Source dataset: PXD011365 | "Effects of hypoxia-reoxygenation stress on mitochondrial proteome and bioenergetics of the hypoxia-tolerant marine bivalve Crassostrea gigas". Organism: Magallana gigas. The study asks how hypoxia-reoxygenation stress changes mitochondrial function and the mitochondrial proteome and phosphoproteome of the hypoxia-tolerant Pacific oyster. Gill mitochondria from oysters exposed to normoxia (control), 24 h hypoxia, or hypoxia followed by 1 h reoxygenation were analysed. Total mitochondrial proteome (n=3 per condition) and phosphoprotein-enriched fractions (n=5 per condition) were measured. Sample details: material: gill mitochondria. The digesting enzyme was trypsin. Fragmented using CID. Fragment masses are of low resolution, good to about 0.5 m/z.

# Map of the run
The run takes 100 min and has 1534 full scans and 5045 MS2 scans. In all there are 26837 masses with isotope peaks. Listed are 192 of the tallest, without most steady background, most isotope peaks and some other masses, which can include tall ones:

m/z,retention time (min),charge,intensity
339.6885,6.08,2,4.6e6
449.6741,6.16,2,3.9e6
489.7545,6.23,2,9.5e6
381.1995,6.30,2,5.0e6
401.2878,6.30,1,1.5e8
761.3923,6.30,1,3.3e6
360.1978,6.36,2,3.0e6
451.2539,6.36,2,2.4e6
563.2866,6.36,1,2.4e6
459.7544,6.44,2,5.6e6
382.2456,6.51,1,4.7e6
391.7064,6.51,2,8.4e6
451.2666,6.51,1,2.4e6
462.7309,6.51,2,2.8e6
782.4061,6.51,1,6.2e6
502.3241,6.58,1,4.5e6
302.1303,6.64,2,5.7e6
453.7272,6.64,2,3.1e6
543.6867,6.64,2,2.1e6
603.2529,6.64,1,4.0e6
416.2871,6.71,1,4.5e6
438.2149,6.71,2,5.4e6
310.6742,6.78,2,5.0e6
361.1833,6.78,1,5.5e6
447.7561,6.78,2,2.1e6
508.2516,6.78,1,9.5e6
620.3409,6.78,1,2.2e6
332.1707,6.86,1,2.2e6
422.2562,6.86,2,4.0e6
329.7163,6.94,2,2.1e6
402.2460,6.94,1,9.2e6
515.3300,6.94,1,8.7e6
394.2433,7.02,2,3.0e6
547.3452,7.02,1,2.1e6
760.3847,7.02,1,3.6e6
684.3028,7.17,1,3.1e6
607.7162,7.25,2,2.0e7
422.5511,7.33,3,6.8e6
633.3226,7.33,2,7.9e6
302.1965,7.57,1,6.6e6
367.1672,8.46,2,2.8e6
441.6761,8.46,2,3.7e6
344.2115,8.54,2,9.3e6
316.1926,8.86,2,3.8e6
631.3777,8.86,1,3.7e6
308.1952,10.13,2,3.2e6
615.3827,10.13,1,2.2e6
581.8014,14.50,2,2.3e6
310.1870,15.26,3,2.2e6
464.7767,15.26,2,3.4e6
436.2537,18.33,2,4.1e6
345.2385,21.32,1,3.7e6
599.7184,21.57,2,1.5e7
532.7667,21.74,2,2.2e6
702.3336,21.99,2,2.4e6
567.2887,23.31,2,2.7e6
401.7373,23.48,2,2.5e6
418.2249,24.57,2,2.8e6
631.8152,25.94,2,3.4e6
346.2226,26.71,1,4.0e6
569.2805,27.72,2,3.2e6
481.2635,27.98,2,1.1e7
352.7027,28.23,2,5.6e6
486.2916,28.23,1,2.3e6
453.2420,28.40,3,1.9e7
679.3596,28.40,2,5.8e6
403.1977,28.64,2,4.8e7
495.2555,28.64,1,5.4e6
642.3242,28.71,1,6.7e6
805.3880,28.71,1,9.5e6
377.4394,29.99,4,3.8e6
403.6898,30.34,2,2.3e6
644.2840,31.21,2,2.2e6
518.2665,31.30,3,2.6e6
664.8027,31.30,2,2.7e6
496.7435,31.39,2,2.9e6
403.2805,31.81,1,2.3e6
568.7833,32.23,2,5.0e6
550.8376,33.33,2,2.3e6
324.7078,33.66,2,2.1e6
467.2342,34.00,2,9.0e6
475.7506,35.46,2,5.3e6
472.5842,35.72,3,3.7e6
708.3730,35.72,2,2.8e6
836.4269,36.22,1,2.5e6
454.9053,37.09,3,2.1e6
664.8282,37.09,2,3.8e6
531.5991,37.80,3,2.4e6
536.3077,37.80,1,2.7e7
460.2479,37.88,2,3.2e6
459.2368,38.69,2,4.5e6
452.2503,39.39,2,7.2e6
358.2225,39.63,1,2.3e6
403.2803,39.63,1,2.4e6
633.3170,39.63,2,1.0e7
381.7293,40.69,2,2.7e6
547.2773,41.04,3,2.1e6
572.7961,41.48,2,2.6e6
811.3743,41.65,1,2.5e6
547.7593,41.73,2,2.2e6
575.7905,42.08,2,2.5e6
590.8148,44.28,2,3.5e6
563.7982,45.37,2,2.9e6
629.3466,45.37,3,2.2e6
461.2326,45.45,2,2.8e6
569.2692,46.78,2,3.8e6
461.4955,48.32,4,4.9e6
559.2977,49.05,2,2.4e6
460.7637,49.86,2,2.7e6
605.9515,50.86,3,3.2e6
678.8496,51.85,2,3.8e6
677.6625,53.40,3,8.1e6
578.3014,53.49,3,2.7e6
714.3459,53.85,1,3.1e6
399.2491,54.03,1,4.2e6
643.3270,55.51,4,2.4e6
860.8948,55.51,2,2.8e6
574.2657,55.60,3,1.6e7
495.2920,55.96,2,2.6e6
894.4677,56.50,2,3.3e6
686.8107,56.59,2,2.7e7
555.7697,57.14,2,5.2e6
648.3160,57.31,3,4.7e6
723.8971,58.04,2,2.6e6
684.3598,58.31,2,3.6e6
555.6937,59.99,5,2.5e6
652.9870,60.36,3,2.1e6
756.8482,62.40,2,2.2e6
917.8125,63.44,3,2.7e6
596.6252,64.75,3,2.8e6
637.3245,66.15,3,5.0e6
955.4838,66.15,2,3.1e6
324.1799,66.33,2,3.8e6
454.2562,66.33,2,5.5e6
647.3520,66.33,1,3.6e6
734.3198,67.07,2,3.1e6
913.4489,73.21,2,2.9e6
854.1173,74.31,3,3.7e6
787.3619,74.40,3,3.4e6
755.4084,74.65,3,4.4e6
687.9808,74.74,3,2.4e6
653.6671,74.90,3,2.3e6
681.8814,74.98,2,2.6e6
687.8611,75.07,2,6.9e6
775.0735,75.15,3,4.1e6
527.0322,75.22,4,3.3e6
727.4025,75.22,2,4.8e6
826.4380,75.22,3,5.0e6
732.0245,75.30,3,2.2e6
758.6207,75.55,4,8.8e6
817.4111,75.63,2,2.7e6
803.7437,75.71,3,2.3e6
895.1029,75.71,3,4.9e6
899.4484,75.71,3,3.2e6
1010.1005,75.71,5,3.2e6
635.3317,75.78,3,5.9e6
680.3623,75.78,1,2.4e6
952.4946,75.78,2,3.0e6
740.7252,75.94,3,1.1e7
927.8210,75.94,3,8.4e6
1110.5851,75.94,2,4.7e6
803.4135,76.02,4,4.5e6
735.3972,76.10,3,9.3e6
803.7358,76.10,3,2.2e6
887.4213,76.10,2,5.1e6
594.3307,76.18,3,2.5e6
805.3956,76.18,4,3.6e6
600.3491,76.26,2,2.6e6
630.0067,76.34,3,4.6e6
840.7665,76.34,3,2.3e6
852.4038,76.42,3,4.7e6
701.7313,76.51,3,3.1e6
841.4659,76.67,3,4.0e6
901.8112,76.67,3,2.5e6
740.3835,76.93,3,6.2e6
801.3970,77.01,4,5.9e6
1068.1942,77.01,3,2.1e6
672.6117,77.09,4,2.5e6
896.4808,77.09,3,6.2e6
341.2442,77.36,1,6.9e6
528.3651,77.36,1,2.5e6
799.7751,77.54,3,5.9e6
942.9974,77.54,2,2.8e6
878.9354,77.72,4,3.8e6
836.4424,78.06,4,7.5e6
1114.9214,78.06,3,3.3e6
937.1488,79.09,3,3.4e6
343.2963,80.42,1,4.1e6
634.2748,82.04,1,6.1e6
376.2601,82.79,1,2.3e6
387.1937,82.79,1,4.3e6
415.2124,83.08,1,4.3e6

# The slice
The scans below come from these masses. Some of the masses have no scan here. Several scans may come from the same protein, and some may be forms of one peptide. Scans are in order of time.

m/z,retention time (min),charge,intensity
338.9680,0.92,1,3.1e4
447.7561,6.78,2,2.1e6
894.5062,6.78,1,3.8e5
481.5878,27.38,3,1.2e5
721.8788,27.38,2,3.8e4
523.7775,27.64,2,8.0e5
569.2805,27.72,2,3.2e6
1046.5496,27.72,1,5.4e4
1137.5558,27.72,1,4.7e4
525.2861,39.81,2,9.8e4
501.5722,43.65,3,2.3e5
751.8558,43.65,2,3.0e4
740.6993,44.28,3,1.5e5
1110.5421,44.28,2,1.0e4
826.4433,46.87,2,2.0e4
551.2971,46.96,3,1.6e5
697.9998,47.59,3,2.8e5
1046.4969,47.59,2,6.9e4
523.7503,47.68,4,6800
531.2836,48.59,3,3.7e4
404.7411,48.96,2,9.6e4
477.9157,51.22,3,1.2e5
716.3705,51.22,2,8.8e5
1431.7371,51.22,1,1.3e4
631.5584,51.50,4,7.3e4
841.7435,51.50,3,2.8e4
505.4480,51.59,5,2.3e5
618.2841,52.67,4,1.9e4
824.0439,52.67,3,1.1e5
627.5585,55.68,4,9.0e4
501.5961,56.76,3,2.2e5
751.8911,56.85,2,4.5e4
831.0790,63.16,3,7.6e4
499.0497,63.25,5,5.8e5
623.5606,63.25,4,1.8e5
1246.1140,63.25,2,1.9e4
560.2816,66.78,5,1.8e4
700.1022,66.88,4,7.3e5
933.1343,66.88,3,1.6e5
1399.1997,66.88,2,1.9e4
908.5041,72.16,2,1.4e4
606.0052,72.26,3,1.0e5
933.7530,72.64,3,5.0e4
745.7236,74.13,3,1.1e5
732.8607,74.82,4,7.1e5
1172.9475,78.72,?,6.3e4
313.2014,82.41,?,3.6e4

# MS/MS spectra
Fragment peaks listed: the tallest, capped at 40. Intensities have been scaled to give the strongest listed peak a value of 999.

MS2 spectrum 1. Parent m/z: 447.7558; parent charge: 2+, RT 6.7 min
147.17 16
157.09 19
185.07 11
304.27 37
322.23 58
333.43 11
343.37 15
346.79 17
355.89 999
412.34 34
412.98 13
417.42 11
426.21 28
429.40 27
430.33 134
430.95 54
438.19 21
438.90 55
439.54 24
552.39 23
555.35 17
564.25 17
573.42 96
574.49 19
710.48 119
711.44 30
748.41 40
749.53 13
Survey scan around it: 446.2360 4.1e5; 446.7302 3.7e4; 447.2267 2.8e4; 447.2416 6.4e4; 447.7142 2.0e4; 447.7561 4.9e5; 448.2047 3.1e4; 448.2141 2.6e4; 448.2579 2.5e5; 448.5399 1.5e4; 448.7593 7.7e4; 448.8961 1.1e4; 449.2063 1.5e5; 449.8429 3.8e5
Peptide candidates:
- AIHETPVK (confidence 0.98)
Assignments: 147.17 y1; 573.42 y5; 710.48 y6; 355.89 y6++; 412.34 y7++; 322.23 b3; 552.39 b5; 748.41 b7; 426.21 y4-H2O; 304.27 b3-H2O; 438.90 p-H2O++; 574.49 y5 isotope; 711.44 y6 isotope; 749.53 b7 isotope

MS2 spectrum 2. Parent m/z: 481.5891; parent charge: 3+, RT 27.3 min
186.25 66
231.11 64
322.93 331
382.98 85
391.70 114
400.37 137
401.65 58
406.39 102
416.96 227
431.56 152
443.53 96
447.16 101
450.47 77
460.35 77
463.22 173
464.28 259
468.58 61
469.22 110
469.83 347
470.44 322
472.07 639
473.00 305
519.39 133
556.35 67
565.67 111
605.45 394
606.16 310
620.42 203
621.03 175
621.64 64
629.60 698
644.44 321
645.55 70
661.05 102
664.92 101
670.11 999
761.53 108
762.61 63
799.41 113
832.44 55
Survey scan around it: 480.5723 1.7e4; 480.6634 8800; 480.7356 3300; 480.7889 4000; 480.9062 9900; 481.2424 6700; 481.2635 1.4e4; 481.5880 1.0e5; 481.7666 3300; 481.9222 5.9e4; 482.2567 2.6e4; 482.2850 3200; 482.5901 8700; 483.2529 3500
Peptide candidates:
- NAQKLDEPSALEK (confidence 0.99)
Assignments: 460.35 y4; 644.44 y6; 322.93 y6++; 565.67 y10++; 629.60 y11++; 664.92 y12++; 186.25 b2; 799.41 b7; 400.37 b7++; 556.35 y10-H2O++; 620.42 y11-H2O++; 645.55 y6 isotope

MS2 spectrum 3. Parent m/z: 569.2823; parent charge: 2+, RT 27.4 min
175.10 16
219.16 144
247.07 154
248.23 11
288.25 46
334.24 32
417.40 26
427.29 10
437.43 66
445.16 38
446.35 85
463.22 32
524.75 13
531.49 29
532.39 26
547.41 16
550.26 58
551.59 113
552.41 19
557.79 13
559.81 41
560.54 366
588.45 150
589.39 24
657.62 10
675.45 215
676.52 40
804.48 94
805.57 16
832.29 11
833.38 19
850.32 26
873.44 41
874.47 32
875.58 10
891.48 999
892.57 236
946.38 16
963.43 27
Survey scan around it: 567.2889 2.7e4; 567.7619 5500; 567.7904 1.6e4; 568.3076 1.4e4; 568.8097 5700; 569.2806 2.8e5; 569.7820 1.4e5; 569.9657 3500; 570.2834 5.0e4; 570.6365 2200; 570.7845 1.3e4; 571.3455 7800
Peptide candidates:
- FVSESGNELR (confidence 0.99)
Assignments: 288.25 y2; 417.40 y3; 531.49 y4; 588.45 y5; 675.45 y6; 804.48 y7; 891.48 y8; 446.35 y8++; 247.07 b2; 334.24 b3; 463.22 b4; 550.26 b5; 850.32 b8; 963.43 b9; 873.44 y8-H2O; 437.43 y8-H2O++; 445.16 b4-H2O; 219.16 a2; 560.54 p-H2O++; 676.52 y6 isotope; 805.57 y7 isotope; 892.57 y8 isotope

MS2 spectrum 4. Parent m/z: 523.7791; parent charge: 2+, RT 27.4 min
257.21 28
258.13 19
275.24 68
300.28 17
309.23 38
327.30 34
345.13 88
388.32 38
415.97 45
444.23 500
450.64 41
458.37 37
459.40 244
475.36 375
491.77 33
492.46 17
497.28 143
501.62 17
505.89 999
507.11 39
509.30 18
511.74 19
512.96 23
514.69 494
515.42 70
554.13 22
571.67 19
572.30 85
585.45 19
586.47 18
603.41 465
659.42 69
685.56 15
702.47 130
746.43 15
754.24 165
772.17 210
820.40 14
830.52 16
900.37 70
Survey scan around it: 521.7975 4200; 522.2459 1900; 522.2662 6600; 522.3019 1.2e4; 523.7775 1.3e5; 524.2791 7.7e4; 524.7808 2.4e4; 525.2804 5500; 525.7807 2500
Peptide candidates:
- [Acetyl]-SSQVQSLQK (confidence 0.99)
Assignments: 275.24 y2; 388.32 y3; 475.36 y4; 603.41 y5; 702.47 y6; 415.97 y7++; 459.40 y8++; 345.13 b3; 444.23 b4; 572.30 b5; 659.42 b6; 900.37 b8; 257.21 y2-H2O; 458.37 y4-NH3; 327.30 b3-H2O; 514.69 p-H2O++

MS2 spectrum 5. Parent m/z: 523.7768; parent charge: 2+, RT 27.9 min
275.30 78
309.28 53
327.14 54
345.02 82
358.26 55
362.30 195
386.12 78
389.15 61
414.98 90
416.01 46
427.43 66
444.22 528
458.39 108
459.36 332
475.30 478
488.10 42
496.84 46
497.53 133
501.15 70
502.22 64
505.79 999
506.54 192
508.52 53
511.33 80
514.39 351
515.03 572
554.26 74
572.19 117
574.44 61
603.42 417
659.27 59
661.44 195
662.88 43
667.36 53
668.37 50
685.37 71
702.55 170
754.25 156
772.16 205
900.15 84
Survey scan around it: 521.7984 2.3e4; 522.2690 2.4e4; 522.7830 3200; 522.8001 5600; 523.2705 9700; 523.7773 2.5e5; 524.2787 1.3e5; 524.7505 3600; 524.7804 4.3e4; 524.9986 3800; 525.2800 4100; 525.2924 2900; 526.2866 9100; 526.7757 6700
The same precursor as scan 4 and at about the same time. Shared peaks include scan 4's b4, b5, b6, y2, y4, y5, y6 and y8++.
Peptide candidates:
- [Acetyl]-SSQVQSLQK (confidence 0.98)
Assignments: 275.30 y2; 475.30 y4; 603.42 y5; 702.55 y6; 459.36 y8++; 345.02 b3; 444.22 b4; 572.19 b5; 659.27 b6; 772.16 b7; 458.39 y4-NH3; 685.37 y6-NH3; 327.14 b3-H2O; 554.26 b5-H2O; 754.25 b7-H2O; 515.03 p-H2O++

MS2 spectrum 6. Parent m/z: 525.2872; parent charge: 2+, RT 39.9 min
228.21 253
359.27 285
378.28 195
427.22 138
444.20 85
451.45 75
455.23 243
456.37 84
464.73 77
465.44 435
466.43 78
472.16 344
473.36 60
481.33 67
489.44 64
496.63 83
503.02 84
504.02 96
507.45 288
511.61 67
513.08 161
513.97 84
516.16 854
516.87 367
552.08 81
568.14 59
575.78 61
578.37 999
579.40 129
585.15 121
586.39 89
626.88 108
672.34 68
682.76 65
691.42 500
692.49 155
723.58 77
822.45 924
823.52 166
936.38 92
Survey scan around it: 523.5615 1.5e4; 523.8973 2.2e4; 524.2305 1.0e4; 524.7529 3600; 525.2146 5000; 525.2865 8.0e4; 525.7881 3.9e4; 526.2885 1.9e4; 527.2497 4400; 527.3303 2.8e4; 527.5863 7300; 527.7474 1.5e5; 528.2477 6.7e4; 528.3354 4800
Peptide candidates:
- INMILSGSSK (confidence 0.99)
Assignments: 378.28 y4; 465.44 y5; 578.37 y6; 691.42 y7; 822.45 y8; 936.38 y9; 228.21 b2; 359.27 b3; 472.16 b4; 585.15 b5; 672.34 b6; 455.23 b4-NH3; 444.20 a4; 516.16 p-H2O++; 456.37 b4-NH3 isotope; 466.43 y5 isotope; 473.36 b4 isotope; 579.40 y6 isotope; 692.49 y7 isotope; 823.52 y8 isotope

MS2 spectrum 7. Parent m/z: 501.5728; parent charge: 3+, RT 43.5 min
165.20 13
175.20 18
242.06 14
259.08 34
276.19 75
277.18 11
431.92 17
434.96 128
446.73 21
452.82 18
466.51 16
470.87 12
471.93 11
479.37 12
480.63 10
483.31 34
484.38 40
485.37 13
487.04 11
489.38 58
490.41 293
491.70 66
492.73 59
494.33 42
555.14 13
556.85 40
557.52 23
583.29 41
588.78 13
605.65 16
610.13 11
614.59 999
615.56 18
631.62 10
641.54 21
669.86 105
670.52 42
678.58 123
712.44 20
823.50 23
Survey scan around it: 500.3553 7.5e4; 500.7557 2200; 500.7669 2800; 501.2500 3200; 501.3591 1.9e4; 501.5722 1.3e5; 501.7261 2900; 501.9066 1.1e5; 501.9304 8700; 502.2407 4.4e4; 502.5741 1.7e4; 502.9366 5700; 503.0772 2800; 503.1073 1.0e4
Peptide candidates:
- FQDDERAFGYVR (confidence 0.98)
Assignments: 494.33 y4; 641.54 y5; 712.44 y6; 434.96 y7++; 556.85 y9++; 614.59 y10++; 678.58 y11++; 276.19 b2; 490.41 y8-H2O++; 259.08 b2-NH3

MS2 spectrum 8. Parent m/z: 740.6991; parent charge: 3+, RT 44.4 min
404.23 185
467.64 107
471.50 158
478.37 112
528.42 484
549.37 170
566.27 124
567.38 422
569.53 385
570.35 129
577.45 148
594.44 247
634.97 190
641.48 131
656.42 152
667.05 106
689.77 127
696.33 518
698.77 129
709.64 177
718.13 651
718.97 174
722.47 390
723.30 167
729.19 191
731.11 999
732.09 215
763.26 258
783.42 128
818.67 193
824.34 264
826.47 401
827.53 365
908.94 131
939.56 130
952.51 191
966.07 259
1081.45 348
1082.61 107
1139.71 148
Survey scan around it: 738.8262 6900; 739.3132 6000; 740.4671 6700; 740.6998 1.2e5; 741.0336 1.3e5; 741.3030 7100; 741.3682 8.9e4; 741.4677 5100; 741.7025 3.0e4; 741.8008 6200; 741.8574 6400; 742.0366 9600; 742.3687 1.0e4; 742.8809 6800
Peptide candidates:
- KIIDVSPGETVEQQEYNDR (confidence 0.99)
Assignments: 404.23 y3; 567.38 y4; 696.33 y5; 824.34 y6; 952.51 y7; 1081.45 y8; 641.48 y10++; 826.47 y14++; 569.53 b5; 656.42 b6; 939.56 b9; 1139.71 b11; 634.97 b12++; 698.77 b13++; 763.26 b14++; 908.94 b16++; 966.07 b17++; 549.37 y4-H2O; 818.67 b15-H2O++; 1082.61 y8 isotope

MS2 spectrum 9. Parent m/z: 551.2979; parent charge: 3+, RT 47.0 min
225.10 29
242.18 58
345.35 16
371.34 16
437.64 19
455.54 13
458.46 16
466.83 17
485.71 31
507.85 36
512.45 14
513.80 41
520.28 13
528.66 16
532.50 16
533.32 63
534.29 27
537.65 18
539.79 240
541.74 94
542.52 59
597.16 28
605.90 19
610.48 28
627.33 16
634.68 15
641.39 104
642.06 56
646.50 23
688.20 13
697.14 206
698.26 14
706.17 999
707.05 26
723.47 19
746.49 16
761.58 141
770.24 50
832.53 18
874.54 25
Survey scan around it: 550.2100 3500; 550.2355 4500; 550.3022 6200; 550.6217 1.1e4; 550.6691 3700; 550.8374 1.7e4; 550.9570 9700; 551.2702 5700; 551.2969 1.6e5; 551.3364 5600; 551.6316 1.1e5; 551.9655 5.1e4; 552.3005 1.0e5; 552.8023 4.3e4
Peptide candidates:
- LQEAQLHADTSLLGR (confidence 0.99)
Assignments: 646.50 y6; 761.58 y7; 485.71 y9++; 541.74 y10++; 641.39 y12++; 706.17 y13++; 770.24 y14++; 513.80 y14+++; 242.18 b2; 697.14 y13-H2O++; 225.10 b2-NH3; 874.54 b8-NH3

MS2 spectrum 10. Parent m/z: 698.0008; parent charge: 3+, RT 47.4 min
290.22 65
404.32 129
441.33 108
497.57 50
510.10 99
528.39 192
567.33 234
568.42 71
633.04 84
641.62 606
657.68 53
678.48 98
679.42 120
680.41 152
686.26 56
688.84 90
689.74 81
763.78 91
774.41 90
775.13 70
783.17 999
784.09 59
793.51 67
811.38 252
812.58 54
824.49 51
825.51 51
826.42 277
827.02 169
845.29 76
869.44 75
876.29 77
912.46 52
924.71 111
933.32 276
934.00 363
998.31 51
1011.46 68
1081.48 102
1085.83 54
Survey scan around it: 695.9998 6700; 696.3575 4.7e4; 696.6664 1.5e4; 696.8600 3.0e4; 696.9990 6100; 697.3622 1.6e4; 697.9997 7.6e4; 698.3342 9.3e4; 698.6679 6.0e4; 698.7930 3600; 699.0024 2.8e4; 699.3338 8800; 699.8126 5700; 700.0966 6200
Compared with scan 8, the neutral mass is about 128.09 Da lighter. The peaks in common include scan 8's y3, y4, y6, y8, y10++ and y14++. Shifted by that mass: that scan's b5 to 441.33 (b4 here), b6 to 528.39 (b5 here), b9 to 811.38 (b8 here), b11 to 1011.46 (b10 here).
Peptide candidates:
- IIDVSPGETVEQQEYNDR (confidence 0.99)
Assignments: 290.22 y2; 404.32 y3; 567.33 y4; 824.49 y6; 1081.48 y8; 641.62 y10++; 783.17 y13++; 826.42 y14++; 933.32 y16++; 441.33 b4; 528.39 b5; 811.38 b8; 912.46 b9; 1011.46 b10; 763.78 b14++; 679.42 y5-NH3; 924.71 y16-H2O++; 793.51 b8-H2O; 497.57 b10-H2O++; 568.42 y4 isotope

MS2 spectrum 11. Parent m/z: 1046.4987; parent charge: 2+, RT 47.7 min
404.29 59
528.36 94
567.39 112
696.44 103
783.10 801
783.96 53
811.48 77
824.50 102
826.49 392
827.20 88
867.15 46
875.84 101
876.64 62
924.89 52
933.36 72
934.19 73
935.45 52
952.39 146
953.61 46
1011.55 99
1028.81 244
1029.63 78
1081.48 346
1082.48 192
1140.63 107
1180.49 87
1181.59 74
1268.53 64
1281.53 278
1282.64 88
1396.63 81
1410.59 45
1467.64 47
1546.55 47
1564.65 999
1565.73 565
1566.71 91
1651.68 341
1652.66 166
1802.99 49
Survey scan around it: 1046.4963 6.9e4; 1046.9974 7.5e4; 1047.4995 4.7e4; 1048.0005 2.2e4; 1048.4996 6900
Same neutral mass as scan 10, at another charge and at about the same time. Shared peaks include scan 10's b10, y3, y4, y6, y8, y13++, y14++ and y16++.
Peptide candidates:
- IIDVSPGETVEQQEYNDR (confidence 0.99)
Assignments: 404.29 y3; 567.39 y4; 696.44 y5; 824.50 y6; 952.39 y7; 1081.48 y8; 1180.49 y9; 1281.53 y10; 1410.59 y11; 1467.64 y12; 1564.65 y13; 783.10 y13++; 1651.68 y14; 826.49 y14++; 875.84 y15++; 933.36 y16++; 528.36 b5; 811.48 b8; 1011.55 b10; 1140.63 b11; 1268.53 b12; 1396.63 b13; 1802.99 b16; 935.45 y7-NH3; 1546.55 y13-H2O; 867.15 y15-H2O++; 1082.48 y8 isotope; 1181.59 y9 isotope; 1282.64 y10 isotope; 1565.73 y13 isotope; 1652.66 y14 isotope

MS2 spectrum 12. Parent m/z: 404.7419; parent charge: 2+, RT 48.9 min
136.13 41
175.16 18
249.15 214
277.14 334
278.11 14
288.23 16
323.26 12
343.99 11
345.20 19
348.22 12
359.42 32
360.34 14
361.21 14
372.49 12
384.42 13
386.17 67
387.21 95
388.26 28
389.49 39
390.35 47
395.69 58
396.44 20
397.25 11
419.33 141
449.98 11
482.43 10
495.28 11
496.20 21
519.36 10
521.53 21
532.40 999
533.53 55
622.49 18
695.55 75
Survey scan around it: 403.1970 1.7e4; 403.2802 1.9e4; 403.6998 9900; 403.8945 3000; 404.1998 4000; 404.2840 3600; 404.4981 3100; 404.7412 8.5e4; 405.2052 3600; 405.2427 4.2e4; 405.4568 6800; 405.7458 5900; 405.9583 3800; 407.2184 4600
Peptide candidates: not identified

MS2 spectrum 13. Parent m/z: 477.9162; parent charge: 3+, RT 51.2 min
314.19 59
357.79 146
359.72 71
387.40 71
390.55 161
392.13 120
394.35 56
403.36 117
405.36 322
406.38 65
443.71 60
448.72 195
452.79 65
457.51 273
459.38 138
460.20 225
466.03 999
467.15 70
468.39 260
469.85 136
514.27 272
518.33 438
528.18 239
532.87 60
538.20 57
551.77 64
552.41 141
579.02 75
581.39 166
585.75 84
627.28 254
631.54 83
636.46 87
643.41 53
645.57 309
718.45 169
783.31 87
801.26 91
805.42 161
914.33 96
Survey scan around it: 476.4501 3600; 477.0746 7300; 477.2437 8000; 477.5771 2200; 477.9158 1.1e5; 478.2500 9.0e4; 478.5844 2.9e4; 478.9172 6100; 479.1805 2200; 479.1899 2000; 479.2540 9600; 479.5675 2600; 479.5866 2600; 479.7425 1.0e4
Peptide candidates:
- AAGGAAEVSSILEEK (confidence 0.99)
Assignments: 405.36 y3; 518.33 y4; 631.54 y5; 718.45 y6; 359.72 y6++; 805.42 y7; 403.36 y7++; 452.79 y8++; 645.57 y13++; 528.18 b7; 627.28 b8; 314.19 b8++; 357.79 b9++; 801.26 b10; 914.33 b11; 514.27 b12++; 579.02 b13++; 643.41 b14++; 394.35 y7-H2O++; 443.71 y8-H2O++; 636.46 y13-H2O++; 783.31 b10-H2O; 392.13 b10-H2O++; 448.72 b11-H2O++; 406.38 y3 isotope

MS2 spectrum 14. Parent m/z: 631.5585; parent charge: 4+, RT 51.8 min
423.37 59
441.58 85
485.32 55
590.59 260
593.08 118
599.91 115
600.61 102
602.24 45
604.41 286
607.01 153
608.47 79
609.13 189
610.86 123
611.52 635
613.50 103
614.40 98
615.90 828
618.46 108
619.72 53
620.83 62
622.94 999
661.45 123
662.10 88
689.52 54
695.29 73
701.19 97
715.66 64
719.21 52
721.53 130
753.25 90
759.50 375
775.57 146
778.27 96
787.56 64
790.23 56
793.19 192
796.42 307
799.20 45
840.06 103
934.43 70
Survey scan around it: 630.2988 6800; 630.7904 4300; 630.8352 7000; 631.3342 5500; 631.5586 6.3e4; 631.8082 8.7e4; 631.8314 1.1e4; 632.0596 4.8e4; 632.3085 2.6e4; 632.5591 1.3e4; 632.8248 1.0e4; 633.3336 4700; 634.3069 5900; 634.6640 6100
Peptide candidates:
- M[Oxidation]TIREPTELDHLM[Oxidation]KEEDYLK (confidence 0.99)
Assignments: 796.42 y6; 775.57 y12++; 840.06 y13++; 721.53 y17+++; 759.50 y18+++; 701.19 b17+++; 778.27 y6-H2O; 593.08 y9++ or b10-H2O++; 661.45 y10++ or b11-H2O++; 793.19 b19+++ or y19+++

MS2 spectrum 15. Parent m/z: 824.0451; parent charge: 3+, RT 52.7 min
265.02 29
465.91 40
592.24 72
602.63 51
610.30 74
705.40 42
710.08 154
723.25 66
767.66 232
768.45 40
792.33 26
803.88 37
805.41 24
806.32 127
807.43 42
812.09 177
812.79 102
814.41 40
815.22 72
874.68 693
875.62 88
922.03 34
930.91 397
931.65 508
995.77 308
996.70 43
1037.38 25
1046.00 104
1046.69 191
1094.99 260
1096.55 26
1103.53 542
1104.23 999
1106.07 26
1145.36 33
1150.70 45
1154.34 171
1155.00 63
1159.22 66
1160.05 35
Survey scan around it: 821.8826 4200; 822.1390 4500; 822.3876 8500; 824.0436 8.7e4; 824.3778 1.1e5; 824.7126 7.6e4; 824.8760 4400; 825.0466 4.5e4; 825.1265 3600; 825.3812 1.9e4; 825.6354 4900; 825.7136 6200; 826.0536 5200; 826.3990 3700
Peptide candidates:
- YTDTEITLDSQGTDYEEFKSK (confidence 0.99)
Assignments: 465.91 y7++; 602.63 y10++; 710.08 y12++; 874.68 y15++; 995.77 y17++; 1103.53 y19++; 1154.34 y20++; 610.30 b5; 922.03 y16-H2O++; 705.40 b6-H2O; 806.32 b7-H2O; 767.66 y6 or y13++; 930.91 y16++ or y7; 1046.00 y18++ or b18-H2O++; 1094.99 y19-H2O++ or y19-NH3++; 807.43 b7-H2O isotope

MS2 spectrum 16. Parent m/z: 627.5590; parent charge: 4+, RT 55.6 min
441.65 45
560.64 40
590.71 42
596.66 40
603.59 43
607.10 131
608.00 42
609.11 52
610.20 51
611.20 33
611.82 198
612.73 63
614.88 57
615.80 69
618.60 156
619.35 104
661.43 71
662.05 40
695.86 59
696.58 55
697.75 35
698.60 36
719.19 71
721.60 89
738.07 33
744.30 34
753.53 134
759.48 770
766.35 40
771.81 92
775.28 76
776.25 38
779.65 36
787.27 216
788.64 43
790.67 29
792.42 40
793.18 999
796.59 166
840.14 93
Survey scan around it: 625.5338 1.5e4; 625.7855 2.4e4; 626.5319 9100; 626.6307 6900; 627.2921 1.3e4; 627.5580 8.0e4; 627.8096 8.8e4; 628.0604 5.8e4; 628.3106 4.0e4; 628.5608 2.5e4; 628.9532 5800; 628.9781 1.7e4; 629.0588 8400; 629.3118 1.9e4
Compared with scan 14, the neutral mass is about 16.00 Da lighter. Shared peaks include scan 14's y6, y13++, y17+++ and y18+++.
Peptide candidates:
- MTIREPTELDHLM[Oxidation]KEEDYLK (confidence 0.90)
Assignments: 796.59 y6; 661.43 y10++; 840.14 y13++; 721.60 y17+++; 759.48 y18+++; 793.18 y19+++

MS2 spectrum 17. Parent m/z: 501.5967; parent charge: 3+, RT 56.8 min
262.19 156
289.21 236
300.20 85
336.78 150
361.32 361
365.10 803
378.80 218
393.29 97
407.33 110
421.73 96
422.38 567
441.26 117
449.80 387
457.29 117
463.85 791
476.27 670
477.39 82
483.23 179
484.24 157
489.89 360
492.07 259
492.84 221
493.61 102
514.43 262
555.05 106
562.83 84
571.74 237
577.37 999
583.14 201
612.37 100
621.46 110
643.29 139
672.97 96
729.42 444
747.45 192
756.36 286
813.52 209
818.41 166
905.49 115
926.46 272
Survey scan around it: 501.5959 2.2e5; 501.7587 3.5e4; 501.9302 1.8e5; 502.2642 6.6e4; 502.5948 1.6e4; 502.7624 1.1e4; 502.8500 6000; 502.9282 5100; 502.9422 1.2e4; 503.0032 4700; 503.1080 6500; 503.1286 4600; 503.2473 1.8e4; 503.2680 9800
Peptide candidates:
- YGHVWLGLTDVSR (confidence 0.99)
Assignments: 262.19 y2; 361.32 y3; 476.27 y4; 577.37 y5; 289.21 y5++; 747.45 y7; 457.29 b4; 643.29 b5; 756.36 b6; 378.80 b6++; 813.52 b7; 407.33 b7++; 926.46 b8; 463.85 b8++; 514.43 b9++; 571.74 b10++; 621.46 b11++; 336.78 y6-H2O++; 562.83 b10-H2O++; 612.37 b11-H2O++; 477.39 y4 isotope

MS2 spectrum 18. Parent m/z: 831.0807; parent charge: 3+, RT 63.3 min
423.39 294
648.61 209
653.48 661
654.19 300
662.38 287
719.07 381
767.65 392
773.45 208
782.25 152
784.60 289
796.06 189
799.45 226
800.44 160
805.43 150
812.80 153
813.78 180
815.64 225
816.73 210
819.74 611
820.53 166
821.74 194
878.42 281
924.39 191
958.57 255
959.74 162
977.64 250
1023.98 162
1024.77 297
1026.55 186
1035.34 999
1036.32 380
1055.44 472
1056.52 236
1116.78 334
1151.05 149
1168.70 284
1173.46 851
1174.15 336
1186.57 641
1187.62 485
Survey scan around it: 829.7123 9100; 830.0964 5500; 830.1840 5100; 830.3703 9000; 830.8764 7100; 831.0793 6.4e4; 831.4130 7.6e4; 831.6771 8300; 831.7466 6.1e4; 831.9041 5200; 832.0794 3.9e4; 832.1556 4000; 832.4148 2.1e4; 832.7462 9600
Peptide candidates:
- MTIREPTELDHLMKEEDYLK (confidence 0.99)
Assignments: 423.39 y3; 1055.44 y8; 1168.70 y9; 653.48 y10++; 767.65 y12++; 958.57 b8; 1186.57 b10; 662.38 b11++; 719.07 b12++; 784.60 b13++; 977.64 b16++; 1035.34 b17++; 1116.78 b18++; 1173.46 b19++; 959.74 b8 isotope; 1056.52 y8 isotope; 1187.62 b10 isotope

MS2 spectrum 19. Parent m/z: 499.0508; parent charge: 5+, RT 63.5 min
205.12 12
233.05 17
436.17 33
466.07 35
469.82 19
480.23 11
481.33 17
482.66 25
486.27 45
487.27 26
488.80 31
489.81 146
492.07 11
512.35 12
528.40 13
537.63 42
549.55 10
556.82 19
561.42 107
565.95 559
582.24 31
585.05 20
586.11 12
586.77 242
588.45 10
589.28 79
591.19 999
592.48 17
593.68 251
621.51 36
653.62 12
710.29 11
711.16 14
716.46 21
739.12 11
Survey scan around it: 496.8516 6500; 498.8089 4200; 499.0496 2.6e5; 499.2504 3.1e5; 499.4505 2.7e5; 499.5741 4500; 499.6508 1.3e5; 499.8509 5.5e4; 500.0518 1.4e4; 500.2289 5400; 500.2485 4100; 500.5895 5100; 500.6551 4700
Peptide candidates:
- MTIREPTELDHLMKEEDYLK (confidence 0.90)
Assignments: 593.68 b10++; 565.95 b14+++

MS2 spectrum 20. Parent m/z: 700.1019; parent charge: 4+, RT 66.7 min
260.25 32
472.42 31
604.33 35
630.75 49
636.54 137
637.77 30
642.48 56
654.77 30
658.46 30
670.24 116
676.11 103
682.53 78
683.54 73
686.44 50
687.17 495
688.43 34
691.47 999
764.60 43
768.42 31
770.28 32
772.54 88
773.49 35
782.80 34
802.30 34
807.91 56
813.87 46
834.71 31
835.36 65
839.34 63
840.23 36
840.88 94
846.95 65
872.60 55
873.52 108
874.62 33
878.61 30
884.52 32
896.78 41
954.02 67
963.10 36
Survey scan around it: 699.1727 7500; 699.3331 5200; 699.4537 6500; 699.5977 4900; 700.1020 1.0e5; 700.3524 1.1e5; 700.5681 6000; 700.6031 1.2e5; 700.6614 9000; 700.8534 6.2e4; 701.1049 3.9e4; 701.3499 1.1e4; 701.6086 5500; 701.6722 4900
Peptide candidates:
- EVIHPVYEEVRDDNNDTNWLVLK (confidence 0.99)
Assignments: 260.25 y2; 472.42 y4; 658.46 y5; 772.54 y6; 873.52 y7; 963.10 b16++; 636.54 b16-H2O+++; 670.24 b17-H2O+++; 840.88 b21-H2O+++; 676.11 b17+++ or b11++; 773.49 y6 isotope; 874.62 y7 isotope

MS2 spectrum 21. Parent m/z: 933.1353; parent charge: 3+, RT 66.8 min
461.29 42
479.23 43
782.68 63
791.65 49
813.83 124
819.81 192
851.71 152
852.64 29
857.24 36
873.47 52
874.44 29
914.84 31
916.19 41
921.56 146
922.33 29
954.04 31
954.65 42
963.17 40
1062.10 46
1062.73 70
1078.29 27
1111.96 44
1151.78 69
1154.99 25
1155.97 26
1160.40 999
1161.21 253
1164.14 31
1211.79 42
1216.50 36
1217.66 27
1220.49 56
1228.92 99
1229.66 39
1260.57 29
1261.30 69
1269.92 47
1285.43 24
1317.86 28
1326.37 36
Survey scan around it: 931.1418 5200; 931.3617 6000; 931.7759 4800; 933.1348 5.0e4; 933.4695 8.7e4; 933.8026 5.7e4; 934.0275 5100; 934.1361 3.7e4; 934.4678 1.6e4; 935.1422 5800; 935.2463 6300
Peptide candidates:
- EVIHPVYEEVRDDNNDTNWLVLK (confidence 0.99)
Assignments: 873.47 y7; 1216.50 y10; 851.71 y14++; 916.19 y15++; 1160.40 y19++; 1228.92 y20++; 819.81 y20+++; 1285.43 y21++; 479.23 b4; 791.65 b13++; 963.17 b16++; 461.29 b4-H2O; 874.44 y7 isotope; 1217.66 y10 isotope

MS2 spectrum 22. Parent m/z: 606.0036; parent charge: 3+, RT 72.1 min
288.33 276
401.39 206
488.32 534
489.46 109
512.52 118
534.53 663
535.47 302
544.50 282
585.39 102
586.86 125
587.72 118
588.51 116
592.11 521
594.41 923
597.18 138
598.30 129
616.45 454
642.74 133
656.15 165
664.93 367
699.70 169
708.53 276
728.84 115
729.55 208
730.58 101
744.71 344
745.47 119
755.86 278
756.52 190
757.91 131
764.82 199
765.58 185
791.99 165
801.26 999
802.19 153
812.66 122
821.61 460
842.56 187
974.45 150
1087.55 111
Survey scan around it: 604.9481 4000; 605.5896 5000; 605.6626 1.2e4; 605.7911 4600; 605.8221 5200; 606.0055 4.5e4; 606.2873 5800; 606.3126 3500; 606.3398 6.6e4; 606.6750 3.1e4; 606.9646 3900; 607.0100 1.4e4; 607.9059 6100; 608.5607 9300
Peptide candidates:
- NTSEEKWVLLQSLIR (confidence 0.99)
Assignments: 288.33 y2; 401.39 y3; 488.32 y4; 616.45 y5; 729.55 y6; 842.56 y7; 757.91 y12++; 801.26 y13++; 534.53 y13+++; 974.45 b8; 1087.55 b9; 544.50 b9++; 664.93 b11++; 708.53 b12++; 764.82 b13++; 821.61 b14++; 791.99 y13-H2O++; 592.11 b10-H2O++; 656.15 b11-H2O++; 812.66 b14-H2O++; 489.46 y4 isotope; 730.58 y6 isotope

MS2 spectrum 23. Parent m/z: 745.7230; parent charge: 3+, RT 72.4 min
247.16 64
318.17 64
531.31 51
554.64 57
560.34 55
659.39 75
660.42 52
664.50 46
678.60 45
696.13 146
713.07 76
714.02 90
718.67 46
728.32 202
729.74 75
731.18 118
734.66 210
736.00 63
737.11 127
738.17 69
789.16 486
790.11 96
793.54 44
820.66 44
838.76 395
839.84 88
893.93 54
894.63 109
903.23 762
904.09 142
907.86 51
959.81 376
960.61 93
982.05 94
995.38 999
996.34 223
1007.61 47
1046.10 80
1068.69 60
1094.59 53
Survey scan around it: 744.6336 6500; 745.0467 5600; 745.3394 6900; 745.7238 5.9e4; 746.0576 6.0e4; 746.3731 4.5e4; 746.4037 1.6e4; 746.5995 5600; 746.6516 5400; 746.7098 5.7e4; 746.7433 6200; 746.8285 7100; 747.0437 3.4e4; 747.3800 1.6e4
Peptide candidates:
- VFAIEVSVDDVSDITENKVR (confidence 0.90)
Assignments: 531.31 y9++; 696.13 y12++; 789.16 y14++; 838.76 y15++; 903.23 y16++; 959.81 y17++; 995.38 y18++; 1068.69 y19++; 247.16 b2; 318.17 b3; 560.34 b5; 659.39 b6; 893.93 y16-H2O++; 728.32 b7-H2O or y6-H2O

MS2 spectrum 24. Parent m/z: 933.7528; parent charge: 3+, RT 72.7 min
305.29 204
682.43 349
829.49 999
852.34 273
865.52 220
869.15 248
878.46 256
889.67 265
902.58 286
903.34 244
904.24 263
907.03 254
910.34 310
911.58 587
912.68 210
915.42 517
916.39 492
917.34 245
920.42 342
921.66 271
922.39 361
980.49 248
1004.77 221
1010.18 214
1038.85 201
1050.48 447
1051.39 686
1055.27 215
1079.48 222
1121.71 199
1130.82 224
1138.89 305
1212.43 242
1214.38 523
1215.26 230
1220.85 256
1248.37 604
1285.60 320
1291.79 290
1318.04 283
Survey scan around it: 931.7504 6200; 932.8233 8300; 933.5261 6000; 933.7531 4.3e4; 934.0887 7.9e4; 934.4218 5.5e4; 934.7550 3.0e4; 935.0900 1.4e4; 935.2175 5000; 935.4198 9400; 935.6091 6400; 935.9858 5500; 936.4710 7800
Peptide candidates:
- MVEYEEAQAYAEENSLLFM[Oxidation]ETSAK (confidence 0.99)
Assignments: 305.29 y3; 682.43 y6; 910.34 y16++; 1010.18 y18++; 1138.89 y20++; 1220.85 y21++; 852.34 b7; 980.49 b8; 1051.39 b9; 1214.38 b10; 1285.60 b11; 1248.37 b21++; 1291.79 b22++; 920.42 b16-H2O++; 1050.48 b18-H2O++; 1318.04 b23-H2O++; 829.49 y7 or b14++; 1215.26 b10 isotope

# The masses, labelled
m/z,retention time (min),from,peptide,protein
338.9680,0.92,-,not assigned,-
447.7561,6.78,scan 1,AIHETPVK,Uncharacterized protein (A0A8W8M9S3)
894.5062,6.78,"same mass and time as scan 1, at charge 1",AIHETPVK,Uncharacterized protein (A0A8W8M9S3)
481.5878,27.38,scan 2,NAQKLDEPSALEK,Ragulator complex protein LAMTOR1 (A0A8W8LCN1)
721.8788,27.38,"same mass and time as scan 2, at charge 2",NAQKLDEPSALEK,Ragulator complex protein LAMTOR1 (A0A8W8LCN1)
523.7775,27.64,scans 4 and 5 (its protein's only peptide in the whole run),[Acetyl]-SSQVQSLQK,Guanine nucleotide-binding protein subunit gamma (K1RVK6) (rests on one peptide)
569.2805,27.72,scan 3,FVSESGNELR,Uncharacterized protein (A0A8W8M9S3)
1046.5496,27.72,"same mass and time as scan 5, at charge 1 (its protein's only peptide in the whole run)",[Acetyl]-SSQVQSLQK,Guanine nucleotide-binding protein subunit gamma (K1RVK6) (rests on one peptide)
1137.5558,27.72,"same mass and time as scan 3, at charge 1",FVSESGNELR,Uncharacterized protein (A0A8W8M9S3)
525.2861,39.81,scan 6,INMILSGSSK,Ragulator complex protein LAMTOR1 (A0A8W8LCN1)
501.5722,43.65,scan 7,FQDDERAFGYVR,Coactosin-like protein (K1R8Q5)
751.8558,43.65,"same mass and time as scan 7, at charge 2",FQDDERAFGYVR,Coactosin-like protein (K1R8Q5)
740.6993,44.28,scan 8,KIIDVSPGETVEQQEYNDR,Ragulator complex protein LAMTOR1 (A0A8W8LCN1)
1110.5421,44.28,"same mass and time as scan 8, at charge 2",KIIDVSPGETVEQQEYNDR,Ragulator complex protein LAMTOR1 (A0A8W8LCN1)
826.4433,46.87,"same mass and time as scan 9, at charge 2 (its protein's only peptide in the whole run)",LQEAQLHADTSLLGR,COX assembly mitochondrial protein (A0A8W8NWG7) (rests on one peptide)
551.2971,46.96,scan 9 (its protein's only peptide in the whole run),LQEAQLHADTSLLGR,COX assembly mitochondrial protein (A0A8W8NWG7) (rests on one peptide)
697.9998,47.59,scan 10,IIDVSPGETVEQQEYNDR,Ragulator complex protein LAMTOR1 (A0A8W8LCN1)
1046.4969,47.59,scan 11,IIDVSPGETVEQQEYNDR,Ragulator complex protein LAMTOR1 (A0A8W8LCN1)
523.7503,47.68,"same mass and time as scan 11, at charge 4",IIDVSPGETVEQQEYNDR,Ragulator complex protein LAMTOR1 (A0A8W8LCN1)
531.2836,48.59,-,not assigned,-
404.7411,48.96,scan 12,not assigned,-
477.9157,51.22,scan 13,AAGGAAEVSSILEEK,ATP synthase subunit alpha (K1R6Z7)
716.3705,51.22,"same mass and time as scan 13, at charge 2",AAGGAAEVSSILEEK,ATP synthase subunit alpha (K1R6Z7)
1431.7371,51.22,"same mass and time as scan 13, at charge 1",AAGGAAEVSSILEEK,ATP synthase subunit alpha (K1R6Z7)
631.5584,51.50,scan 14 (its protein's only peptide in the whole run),M[Oxidation]TIREPTELDHLM[Oxidation]KEEDYLK,Glycine cleavage system H protein (A0A8W8JYW2) (rests on one peptide)
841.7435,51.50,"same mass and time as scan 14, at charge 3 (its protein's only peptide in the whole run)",M[Oxidation]TIREPTELDHLM[Oxidation]KEEDYLK,Glycine cleavage system H protein (A0A8W8JYW2) (rests on one peptide)
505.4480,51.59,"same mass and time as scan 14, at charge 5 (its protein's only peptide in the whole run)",M[Oxidation]TIREPTELDHLM[Oxidation]KEEDYLK,Glycine cleavage system H protein (A0A8W8JYW2) (rests on one peptide)
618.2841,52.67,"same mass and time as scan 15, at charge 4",YTDTEITLDSQGTDYEEFKSK,Coactosin-like protein (K1R8Q5)
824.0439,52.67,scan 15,YTDTEITLDSQGTDYEEFKSK,Coactosin-like protein (K1R8Q5)
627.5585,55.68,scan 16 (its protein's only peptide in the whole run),MTIREPTELDHLM[Oxidation]KEEDYLK,Glycine cleavage system H protein (A0A8W8JYW2) (rests on one peptide)
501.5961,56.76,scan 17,YGHVWLGLTDVSR,Collectin-12 (K1QC58)
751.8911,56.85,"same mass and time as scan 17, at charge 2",YGHVWLGLTDVSR,Collectin-12 (K1QC58)
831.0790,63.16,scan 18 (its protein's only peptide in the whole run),MTIREPTELDHLMKEEDYLK,Glycine cleavage system H protein (A0A8W8JYW2) (rests on one peptide)
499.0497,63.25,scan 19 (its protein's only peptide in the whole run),MTIREPTELDHLMKEEDYLK,Glycine cleavage system H protein (A0A8W8JYW2) (rests on one peptide)
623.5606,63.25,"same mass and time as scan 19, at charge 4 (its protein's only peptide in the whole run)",MTIREPTELDHLMKEEDYLK,Glycine cleavage system H protein (A0A8W8JYW2) (rests on one peptide)
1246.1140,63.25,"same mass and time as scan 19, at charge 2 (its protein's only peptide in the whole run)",MTIREPTELDHLMKEEDYLK,Glycine cleavage system H protein (A0A8W8JYW2) (rests on one peptide)
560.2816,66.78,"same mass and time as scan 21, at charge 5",EVIHPVYEEVRDDNNDTNWLVLK,Coactosin-like protein (K1R8Q5)
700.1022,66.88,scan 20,EVIHPVYEEVRDDNNDTNWLVLK,Coactosin-like protein (K1R8Q5)
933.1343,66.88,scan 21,EVIHPVYEEVRDDNNDTNWLVLK,Coactosin-like protein (K1R8Q5)
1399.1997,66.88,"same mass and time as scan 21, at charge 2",EVIHPVYEEVRDDNNDTNWLVLK,Coactosin-like protein (K1R8Q5)
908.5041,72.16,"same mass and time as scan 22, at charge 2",NTSEEKWVLLQSLIR,Collectin-12 (K1QC58)
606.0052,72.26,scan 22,NTSEEKWVLLQSLIR,Collectin-12 (K1QC58)
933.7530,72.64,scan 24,MVEYEEAQAYAEENSLLFM[Oxidation]ETSAK,small monomeric GTPase (K1R1Q8)
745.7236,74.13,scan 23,VFAIEVSVDDVSDITENKVR,Coactosin-like protein (K1R8Q5)
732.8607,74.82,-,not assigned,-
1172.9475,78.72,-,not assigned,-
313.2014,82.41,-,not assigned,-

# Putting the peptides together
- Scans 1 and 3: 2 peptides of Uncharacterized protein (A0A8W8M9S3, Magallana gigas). These scans cover residues 105-122 of its 200 residues.
- Scans 2, 6, 8, 10 and 11: 4 peptides of Ragulator complex protein LAMTOR1 (A0A8W8LCN1, Magallana gigas). These scans cover residues 47-59, 67-85 and 93-102 of its 163 residues.
- Scans 7, 15, 20, 21 and 23: 4 peptides of Coactosin-like protein (CGI_10019790, K1R8Q5, Magallana gigas). These scans cover residues 7-62 and 106-125 of its 140 residues.
- Scans 17 and 22: 2 peptides of Collectin-12 (CGI_10015627, K1QC58, Magallana gigas). These scans cover residues 64-78 and 80-92 of its 161 residues.